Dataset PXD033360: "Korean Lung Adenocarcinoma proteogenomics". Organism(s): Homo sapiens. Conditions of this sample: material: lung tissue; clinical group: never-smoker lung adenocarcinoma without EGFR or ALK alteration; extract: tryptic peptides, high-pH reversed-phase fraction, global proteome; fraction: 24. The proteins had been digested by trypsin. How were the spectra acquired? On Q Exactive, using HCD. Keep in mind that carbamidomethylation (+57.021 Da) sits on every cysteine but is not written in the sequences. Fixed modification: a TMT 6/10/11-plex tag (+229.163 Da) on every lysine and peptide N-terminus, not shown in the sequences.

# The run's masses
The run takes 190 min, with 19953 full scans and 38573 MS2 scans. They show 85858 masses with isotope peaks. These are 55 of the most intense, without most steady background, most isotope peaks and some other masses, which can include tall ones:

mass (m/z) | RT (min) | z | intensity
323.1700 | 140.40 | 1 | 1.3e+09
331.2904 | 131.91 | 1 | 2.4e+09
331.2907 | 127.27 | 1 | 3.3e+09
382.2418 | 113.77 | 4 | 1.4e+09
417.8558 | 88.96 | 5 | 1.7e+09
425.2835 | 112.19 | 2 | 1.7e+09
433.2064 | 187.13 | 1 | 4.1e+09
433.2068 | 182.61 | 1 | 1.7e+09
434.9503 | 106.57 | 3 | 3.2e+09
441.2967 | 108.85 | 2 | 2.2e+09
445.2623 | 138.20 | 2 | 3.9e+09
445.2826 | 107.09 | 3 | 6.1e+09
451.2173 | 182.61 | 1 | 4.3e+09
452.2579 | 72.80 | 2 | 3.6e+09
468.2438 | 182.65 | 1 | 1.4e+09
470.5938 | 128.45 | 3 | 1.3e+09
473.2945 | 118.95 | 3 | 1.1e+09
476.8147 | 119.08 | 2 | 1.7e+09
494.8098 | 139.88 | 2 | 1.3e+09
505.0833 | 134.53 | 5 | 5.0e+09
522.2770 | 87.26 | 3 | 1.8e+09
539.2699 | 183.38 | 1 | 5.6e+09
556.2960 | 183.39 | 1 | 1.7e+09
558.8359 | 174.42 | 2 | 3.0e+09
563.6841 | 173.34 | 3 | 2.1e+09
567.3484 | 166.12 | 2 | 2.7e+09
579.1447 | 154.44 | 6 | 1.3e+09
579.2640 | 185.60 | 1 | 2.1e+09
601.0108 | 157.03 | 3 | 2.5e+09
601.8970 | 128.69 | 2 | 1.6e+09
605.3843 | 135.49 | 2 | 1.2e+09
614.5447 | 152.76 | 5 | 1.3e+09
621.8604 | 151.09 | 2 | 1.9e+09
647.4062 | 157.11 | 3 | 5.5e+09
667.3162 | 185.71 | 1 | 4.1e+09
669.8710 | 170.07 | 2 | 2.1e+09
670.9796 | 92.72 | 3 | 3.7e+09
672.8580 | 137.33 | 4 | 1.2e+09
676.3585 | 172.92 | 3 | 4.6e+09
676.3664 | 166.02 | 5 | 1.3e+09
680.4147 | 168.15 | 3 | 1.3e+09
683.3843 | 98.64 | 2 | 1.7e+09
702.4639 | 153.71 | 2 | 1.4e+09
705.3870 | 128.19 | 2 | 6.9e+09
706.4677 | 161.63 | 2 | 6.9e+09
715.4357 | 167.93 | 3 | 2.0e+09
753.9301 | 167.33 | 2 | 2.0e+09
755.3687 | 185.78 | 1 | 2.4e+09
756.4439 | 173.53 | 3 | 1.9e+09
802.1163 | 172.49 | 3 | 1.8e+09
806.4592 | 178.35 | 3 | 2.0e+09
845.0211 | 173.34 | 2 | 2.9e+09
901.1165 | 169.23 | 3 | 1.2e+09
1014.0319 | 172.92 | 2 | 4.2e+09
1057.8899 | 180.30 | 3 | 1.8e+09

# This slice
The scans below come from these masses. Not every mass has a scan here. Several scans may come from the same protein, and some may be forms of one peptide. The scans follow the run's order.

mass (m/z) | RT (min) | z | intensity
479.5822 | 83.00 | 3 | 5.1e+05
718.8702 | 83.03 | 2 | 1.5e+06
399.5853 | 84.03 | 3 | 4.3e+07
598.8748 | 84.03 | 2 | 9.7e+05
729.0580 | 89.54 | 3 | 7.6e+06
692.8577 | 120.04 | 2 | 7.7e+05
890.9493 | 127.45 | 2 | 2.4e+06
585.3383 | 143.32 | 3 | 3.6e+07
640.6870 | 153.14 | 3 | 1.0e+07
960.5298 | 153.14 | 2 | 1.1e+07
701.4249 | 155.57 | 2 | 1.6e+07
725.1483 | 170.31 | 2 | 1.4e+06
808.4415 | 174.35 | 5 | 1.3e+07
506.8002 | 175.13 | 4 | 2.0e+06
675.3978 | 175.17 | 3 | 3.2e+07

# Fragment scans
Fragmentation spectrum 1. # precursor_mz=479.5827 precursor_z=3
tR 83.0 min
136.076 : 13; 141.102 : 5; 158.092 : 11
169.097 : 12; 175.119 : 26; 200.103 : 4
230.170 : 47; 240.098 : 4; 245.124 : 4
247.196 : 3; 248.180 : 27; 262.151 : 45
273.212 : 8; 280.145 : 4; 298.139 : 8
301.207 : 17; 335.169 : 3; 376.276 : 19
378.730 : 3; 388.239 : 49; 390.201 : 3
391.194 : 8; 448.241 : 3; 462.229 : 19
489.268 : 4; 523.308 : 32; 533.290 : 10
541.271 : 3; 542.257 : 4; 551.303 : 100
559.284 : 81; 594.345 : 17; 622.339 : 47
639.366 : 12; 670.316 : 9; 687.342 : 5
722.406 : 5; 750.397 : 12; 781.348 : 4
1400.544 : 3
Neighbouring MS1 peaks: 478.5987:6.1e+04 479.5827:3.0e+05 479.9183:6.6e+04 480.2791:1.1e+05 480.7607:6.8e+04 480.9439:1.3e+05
Fragment assignments: y1 = 175.12, y2 = 262.15, y3 = 391.19, y4 = 462.23, y5 = 559.28, y5(2+) = 280.15, y6 = 687.34, b1 = 301.21, b2 = 388.24, b3 = 551.30, b4 = 622.34, b5 = 750.40, y1-NH3 = 158.09, y2-NH3 = 245.12, y5-H2O = 541.27, y5-NH3 = 542.26, y6-NH3 = 670.32, y6-H2O(2+) = 335.17, b3-H2O = 533.29, a1 = 273.21, a3 = 523.31, a4 = 594.35, a5 = 722.41, int PA-CO = 141.10, int PA = 169.10, int AQ = 200.10, int PAE = 298.14, imm. Y = 136.08, whole tag = 230.17
Leading candidate: ASYAQQPAESR, high
Protein: Basement membrane-specific heparan sulfate proteoglycan core protein (HSPG2, P98160)

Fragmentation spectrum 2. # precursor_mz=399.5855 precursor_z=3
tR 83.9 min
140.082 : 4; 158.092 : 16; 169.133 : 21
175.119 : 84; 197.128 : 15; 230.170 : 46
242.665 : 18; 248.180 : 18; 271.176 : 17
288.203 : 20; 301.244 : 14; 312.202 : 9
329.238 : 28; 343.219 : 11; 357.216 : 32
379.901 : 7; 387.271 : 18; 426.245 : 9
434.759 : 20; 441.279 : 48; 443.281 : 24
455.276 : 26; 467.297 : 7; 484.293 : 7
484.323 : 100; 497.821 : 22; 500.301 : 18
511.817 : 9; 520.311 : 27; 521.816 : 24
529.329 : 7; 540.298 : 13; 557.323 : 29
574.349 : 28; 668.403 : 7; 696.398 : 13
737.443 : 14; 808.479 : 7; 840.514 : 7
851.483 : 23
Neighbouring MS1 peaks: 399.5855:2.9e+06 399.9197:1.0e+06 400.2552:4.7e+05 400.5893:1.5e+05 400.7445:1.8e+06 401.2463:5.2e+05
Fragment assignments: y1 = 175.12, y2 = 288.20, y3 = 387.27, y4 = 484.32, y4(2+) = 242.67, y8(2+) = 434.76, b1 = 329.24, b2 = 443.28, b3 = 500.30, b4 = 557.32, b5(2+) = 357.22, b7(2+) = 455.28, b8(2+) = 511.82, y1-NH3 = 158.09, y2-NH3 = 271.18, y4-NH3 = 467.30, y5-NH3(2+) = 312.20, y7-NH3 = 737.44, y8-NH3 = 851.48, y8-NH3(2+) = 426.25, b4-NH3 = 540.30, b5-NH3 = 696.40, a1 = 301.24, a4 = 529.33, int PV-CO = 169.13, int PV = 197.13, whole tag = 230.17
Leading candidate: VNGGRPVLR, high
Protein: Basement membrane-specific heparan sulfate proteoglycan core protein (HSPG2, P98160)

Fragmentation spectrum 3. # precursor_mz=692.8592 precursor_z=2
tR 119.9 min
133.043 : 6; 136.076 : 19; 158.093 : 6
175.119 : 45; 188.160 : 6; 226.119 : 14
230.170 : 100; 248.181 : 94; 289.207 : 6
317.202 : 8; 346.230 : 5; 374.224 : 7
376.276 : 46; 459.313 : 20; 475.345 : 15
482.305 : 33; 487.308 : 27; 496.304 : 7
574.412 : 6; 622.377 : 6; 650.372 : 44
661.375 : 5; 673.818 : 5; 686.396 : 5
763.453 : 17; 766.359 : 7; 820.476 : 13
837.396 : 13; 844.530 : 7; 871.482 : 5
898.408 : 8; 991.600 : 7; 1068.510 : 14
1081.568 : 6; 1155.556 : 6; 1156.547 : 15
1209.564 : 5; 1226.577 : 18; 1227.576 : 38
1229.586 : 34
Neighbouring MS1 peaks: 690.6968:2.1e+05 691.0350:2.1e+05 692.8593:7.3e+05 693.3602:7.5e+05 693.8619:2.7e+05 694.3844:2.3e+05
Fragment assignments: y1 = 175.12, y7 = 898.41, y9 = 1068.51, b1 = 317.20, b2 = 374.22, b3 = 487.31, b4 = 650.37, b5 = 763.45, b6 = 820.48, y1-NH3 = 158.09, a1 = 289.21, a2 = 346.23, a3 = 459.31, a4 = 622.38, imm. C(cam) = 133.04, imm. Y = 136.08, whole tag = 230.17
Leading candidate: SGLYLGTCER, high
Protein: Basement membrane-specific heparan sulfate proteoglycan core protein (HSPG2, P98160)

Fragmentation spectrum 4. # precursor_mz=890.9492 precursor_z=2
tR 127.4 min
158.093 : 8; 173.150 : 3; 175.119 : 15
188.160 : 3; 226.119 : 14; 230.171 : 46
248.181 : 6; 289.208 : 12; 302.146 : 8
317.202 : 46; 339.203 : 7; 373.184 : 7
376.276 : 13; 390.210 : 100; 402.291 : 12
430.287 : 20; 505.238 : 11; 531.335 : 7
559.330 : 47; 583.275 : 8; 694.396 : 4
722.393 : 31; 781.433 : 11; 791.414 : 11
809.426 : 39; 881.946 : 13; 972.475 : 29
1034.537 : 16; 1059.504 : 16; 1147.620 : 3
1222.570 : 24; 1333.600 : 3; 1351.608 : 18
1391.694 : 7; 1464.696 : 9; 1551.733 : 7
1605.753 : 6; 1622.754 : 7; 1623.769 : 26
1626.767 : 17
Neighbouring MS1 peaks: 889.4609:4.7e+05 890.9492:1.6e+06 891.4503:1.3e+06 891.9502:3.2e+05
Fragment assignments: y1 = 175.12, y4 = 390.21, y5 = 505.24, y9 = 972.48, y10 = 1059.50, y11 = 1222.57, y12 = 1351.61, y13 = 1464.70, b1 = 317.20, b2 = 430.29, b3 = 559.33, b4 = 722.39, b5 = 809.43, b7 = 1034.54, b8 = 1147.62, b10 = 1391.69, y1-NH3 = 158.09, y3-NH3 = 302.15, y4-NH3 = 373.18, y12-H2O = 1333.60, b5-H2O = 791.41, a1 = 289.21, a2 = 402.29, a3 = 531.34, a4 = 694.40, a5 = 781.43, precursor-H2O(2+) = 881.95, int PQ = 226.12, int PQL = 339.20, int PQLED = 583.28, whole tag = 230.17
Leading candidate: SIEYSPQLEDAGSR, high
Protein: Basement membrane-specific heparan sulfate proteoglycan core protein (HSPG2, P98160)

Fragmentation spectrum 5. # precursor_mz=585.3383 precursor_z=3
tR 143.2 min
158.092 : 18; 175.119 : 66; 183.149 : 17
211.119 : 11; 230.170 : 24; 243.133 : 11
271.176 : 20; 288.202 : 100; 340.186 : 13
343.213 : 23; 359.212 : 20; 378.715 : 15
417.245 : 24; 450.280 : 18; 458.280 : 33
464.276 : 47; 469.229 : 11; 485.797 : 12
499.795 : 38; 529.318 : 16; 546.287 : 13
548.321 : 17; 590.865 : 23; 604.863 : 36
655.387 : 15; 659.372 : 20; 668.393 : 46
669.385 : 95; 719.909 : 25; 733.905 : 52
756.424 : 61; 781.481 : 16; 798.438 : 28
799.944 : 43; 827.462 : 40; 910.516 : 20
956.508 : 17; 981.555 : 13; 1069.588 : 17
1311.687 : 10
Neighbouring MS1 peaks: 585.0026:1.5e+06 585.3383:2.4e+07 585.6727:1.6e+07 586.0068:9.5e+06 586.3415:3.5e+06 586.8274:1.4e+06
Fragment assignments: y1 = 175.12, y2 = 288.20, y3 = 417.25, y4 = 546.29, y5 = 659.37, y6 = 756.42, y6(2+) = 378.72, y7 = 827.46, y8 = 956.51, y9 = 1069.59, b1 = 359.21, b2 = 458.28, b3 = 529.32, b4(2+) = 343.21, b6(2+) = 464.28, b7(2+) = 499.80, b8(2+) = 548.32, b9(2+) = 604.86, b10(2+) = 669.39, b11(2+) = 733.91, y1-NH3 = 158.09, y2-NH3 = 271.18, b4-NH3 = 668.39, b5-NH3 = 781.48, b6-NH3 = 910.52, b7-NH3 = 981.56, int LE = 243.13, int PLE = 340.19, int PLEE = 469.23, whole tag = 230.17
Leading candidate: EVARLEAPLEELR, high
Protein: 26S proteasome non-ATPase regulatory subunit 5 (PSMD5, Q16401)

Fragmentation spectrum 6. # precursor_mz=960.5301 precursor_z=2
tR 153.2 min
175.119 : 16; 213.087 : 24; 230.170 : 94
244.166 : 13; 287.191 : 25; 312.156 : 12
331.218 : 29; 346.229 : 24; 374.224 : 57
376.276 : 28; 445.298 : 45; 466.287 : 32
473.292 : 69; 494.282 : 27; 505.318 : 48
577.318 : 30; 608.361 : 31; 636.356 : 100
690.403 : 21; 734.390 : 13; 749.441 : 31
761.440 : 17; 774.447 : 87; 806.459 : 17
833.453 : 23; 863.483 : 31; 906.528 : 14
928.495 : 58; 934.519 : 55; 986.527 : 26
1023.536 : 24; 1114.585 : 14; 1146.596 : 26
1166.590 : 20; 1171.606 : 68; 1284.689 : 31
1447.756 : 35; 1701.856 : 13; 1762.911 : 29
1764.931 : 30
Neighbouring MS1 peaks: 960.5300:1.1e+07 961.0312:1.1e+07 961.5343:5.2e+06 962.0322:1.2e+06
Fragment assignments: y1 = 175.12, y8 = 774.45, y10 = 986.53, y12 = 1114.59, y13 = 1171.61, y14 = 1284.69, y15 = 1447.76, b1 = 287.19, b2 = 374.22, b3 = 473.29, b4 = 636.36, b5 = 749.44, b6 = 806.46, b7 = 863.48, b8 = 934.52, b10 = 1146.60, a2 = 346.23, a3 = 445.30, a4 = 608.36, a8 = 906.53, int PD = 213.09, int PDV = 312.16, whole tag = 230.17
Leading candidate: GSVYIGGAPDVATLTGGR, fairly high
Protein: Basement membrane-specific heparan sulfate proteoglycan core protein (HSPG2, P98160)

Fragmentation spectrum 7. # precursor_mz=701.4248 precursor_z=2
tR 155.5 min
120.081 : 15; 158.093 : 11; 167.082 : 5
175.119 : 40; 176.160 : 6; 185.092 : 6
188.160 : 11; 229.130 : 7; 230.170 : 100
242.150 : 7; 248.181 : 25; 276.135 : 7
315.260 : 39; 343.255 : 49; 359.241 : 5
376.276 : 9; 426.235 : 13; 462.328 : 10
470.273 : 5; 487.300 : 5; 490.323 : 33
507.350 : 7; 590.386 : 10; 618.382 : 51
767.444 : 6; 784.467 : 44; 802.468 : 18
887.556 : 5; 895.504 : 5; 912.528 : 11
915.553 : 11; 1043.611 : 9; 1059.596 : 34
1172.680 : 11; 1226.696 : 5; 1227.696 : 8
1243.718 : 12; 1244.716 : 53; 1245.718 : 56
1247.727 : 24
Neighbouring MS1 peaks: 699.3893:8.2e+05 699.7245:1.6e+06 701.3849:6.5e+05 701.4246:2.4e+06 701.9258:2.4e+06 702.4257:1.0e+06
Fragment assignments: y1 = 175.12, y3 = 359.24, y4 = 487.30, y7 = 784.47, y8 = 912.53, y9 = 1059.60, b1 = 343.26, b2 = 490.32, b3 = 618.38, b5 = 802.47, b6 = 915.55, b7 = 1043.61, y1-NH3 = 158.09, y2-NH3 = 229.13, y4-NH3 = 470.27, y7-NH3 = 767.44, y8-NH3 = 895.50, a1 = 315.26, a2 = 462.33, a3 = 590.39, a6 = 887.56, int PS-H2O = 167.08, int PS = 185.09, int IQ = 242.15, int FQ = 276.14, int QPSI = 426.24, imm. F = 120.08, whole tag = 230.17
Leading candidate: LFQPSIQLAR, high
Protein: Glutathione hydrolase 1 proenzyme (GGT1, P19440) (or a close relative)

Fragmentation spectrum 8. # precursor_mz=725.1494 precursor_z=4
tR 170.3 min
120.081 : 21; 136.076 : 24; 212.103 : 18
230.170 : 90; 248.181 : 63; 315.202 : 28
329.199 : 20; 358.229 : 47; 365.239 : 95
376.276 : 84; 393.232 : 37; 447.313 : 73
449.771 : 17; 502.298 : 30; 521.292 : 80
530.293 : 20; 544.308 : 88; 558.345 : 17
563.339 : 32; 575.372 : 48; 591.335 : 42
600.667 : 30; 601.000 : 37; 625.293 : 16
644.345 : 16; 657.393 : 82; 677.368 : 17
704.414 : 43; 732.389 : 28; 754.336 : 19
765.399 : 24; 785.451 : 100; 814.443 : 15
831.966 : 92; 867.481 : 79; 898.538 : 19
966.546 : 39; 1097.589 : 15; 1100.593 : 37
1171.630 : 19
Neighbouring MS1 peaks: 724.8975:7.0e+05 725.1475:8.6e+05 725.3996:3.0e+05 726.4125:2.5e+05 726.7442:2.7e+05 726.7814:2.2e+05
Fragment assignments: b1 = 358.23, b2 = 544.31, b3 = 657.39, b4 = 785.45, b5 = 898.54, b7 = 1100.59, b8 = 1171.63, imm. Y = 136.08, whole tag = 230.17
Leading candidate: QWIQISDAVYHMVYEQAKAR with an M+3 precursor, medium
Protein: Protein Niban 2 (NIBAN2, Q96TA1), if the peptide is right

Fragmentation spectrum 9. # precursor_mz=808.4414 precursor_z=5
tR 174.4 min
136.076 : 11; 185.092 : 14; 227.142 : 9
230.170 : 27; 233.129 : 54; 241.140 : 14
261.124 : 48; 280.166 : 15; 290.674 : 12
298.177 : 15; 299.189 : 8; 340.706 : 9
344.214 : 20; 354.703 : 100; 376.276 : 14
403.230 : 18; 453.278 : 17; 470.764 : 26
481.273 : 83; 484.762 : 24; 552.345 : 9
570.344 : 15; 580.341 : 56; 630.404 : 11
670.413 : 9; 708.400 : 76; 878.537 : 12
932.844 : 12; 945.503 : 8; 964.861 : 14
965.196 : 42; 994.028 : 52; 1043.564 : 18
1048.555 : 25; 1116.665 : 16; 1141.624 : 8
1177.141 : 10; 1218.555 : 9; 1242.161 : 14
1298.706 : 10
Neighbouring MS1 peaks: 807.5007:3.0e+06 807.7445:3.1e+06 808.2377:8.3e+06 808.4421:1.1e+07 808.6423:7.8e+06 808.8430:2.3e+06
Fragment assignments: y1 = 376.28, y3 = 670.41, y7(2+) = 570.34, y14(2+) = 945.50, y15(2+) = 994.03, y16(2+) = 1043.56, b1 = 344.21, b2 = 481.27, b2(2+) = 241.14, b3 = 580.34, b3(2+) = 290.67, b4 = 708.40, b4(2+) = 354.70, b5(2+) = 403.23, b6(2+) = 484.76, a2 = 453.28, a3 = 552.35, int PS = 185.09, int PY-CO = 233.13, int PY = 261.12, int IPS-H2O = 280.17, int IPS = 298.18, imm. Y = 136.08, whole tag = 230.17
Leading candidate: NHVQPYIPSILEALM[Oxidation]VPTSQGFTEVRDVFFK with an M+1 precursor, medium; alternatively NHVQPYIP[Oxidation]SILEALMVPTSQGFTEVRDVFFK with an M+1 precursor, very low
The fragments leave the site open.
Protein: Protein Niban 2 (NIBAN2, Q96TA1)

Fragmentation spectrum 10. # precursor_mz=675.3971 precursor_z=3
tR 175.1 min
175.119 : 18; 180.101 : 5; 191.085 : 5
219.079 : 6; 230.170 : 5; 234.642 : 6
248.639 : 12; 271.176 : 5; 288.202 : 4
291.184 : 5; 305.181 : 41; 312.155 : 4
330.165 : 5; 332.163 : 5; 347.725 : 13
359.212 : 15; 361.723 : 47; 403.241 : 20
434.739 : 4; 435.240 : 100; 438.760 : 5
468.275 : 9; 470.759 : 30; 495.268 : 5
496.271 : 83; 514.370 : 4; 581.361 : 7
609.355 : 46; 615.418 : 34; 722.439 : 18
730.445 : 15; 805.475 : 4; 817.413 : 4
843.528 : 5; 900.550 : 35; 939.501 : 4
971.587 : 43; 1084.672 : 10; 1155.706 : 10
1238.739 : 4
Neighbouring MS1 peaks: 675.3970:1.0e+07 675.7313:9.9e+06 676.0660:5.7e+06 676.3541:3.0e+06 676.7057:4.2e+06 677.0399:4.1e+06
Fragment assignments: y1 = 175.12, y2 = 288.20, y4 = 514.37, y5 = 615.42, y6 = 730.45, y7 = 843.53, y8 = 900.55, y9 = 971.59, y10 = 1084.67, y11 = 1155.71, b1 = 359.21, b2 = 496.27, b2(2+) = 248.64, b3 = 609.36, b3(2+) = 305.18, b4 = 722.44, b4(2+) = 361.72, b5(2+) = 435.24, b6(2+) = 470.76, y2-NH3 = 271.18, y12-CH4SO = 1238.74, b5-CH4SO = 805.48, a2 = 468.28, a3 = 581.36, int M[Oxidation]A-CO = 191.09, int M[Oxidation]A = 219.08, int IDT-H2O = 312.16, int IDT = 330.17, int LM[Oxidation]A = 332.16, whole tag = 230.17
Leading candidate: EHLLM[Oxidation]ALAGIDTLLIR, high
Protein: Basement membrane-specific heparan sulfate proteoglycan core protein (HSPG2, P98160)

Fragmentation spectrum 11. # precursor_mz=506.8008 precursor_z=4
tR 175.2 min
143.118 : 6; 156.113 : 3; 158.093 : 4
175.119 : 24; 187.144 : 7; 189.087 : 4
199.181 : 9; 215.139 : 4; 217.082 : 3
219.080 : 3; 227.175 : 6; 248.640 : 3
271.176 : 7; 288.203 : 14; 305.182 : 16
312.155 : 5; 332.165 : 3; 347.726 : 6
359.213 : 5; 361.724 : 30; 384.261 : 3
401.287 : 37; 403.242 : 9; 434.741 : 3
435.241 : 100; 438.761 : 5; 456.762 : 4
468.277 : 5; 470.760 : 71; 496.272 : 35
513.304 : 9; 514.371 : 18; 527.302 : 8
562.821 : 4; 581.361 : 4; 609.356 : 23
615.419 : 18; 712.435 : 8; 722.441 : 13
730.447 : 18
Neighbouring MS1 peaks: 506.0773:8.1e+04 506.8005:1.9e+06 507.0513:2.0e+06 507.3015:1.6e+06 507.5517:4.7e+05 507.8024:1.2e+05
The same neutral mass as scan 10, in a different charge state and at about the same time. Recurring here: scan 10's b4(2+), b5(2+), b6(2+), y1, y2, y4, y5 and y6.
Fragment assignments: y1 = 175.12, y2 = 288.20, y3 = 401.29, y4 = 514.37, y5 = 615.42, y6 = 730.45, b1 = 359.21, b2 = 496.27, b2(2+) = 248.64, b3 = 609.36, b3(2+) = 305.18, b4 = 722.44, b4(2+) = 361.72, b5(2+) = 435.24, b6(2+) = 470.76, b7(2+) = 527.30, b8(2+) = 562.82, y1-NH3 = 158.09, y2-NH3 = 271.18, y3-NH3 = 384.26, y6-H2O = 712.44, a2 = 468.28, a3 = 581.36, int TL-CO = 187.14, int DT-CO = 189.09, int LL-CO = 199.18, int TL = 215.14, int DT = 217.08, int M[Oxidation]A = 219.08, int LL = 227.18, int LM[Oxidation]A = 332.17
Leading candidate: EHLLM[Oxidation]ALAGIDTLLIR, high
Protein: Basement membrane-specific heparan sulfate proteoglycan core protein (HSPG2, P98160)

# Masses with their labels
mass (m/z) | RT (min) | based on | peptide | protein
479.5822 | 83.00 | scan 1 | ASYAQQPAESR | HSPG2
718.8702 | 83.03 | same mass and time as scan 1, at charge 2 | ASYAQQPAESR | HSPG2
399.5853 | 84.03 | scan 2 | VNGGRPVLR | HSPG2
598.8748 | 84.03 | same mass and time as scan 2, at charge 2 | VNGGRPVLR | HSPG2
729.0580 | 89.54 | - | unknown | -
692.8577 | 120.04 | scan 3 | SGLYLGTCER | HSPG2
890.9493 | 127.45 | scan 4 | SIEYSPQLEDAGSR | HSPG2
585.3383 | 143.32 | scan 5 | EVARLEAPLEELR | PSMD5
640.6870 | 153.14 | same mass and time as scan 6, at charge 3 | GSVYIGGAPDVATLTGGR | HSPG2
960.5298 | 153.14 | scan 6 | GSVYIGGAPDVATLTGGR | HSPG2
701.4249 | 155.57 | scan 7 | LFQPSIQLAR | GGT1 (or a close relative)
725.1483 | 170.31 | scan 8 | QWIQISDAVYHMVYEQAKAR with an M+3 precursor (uncertain) | NIBAN2, if the peptide is right
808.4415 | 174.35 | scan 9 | NHVQPYIPSILEALM[Oxidation]VPTSQGFTEVRDVFFK with an M+1 precursor (site uncertain) | NIBAN2
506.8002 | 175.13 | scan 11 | EHLLM[Oxidation]ALAGIDTLLIR | HSPG2
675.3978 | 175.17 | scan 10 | EHLLM[Oxidation]ALAGIDTLLIR | HSPG2

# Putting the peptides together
- Scans 1, 2, 3, 4, 6, 10 and 11: 6 peptides of Basement membrane-specific heparan sulfate proteoglycan core protein (HSPG2, P98160). These scans cover residues 93-106, 1075-1101, 1149-1158, 4029-4037 and 4330-4347 of its 4391 residues.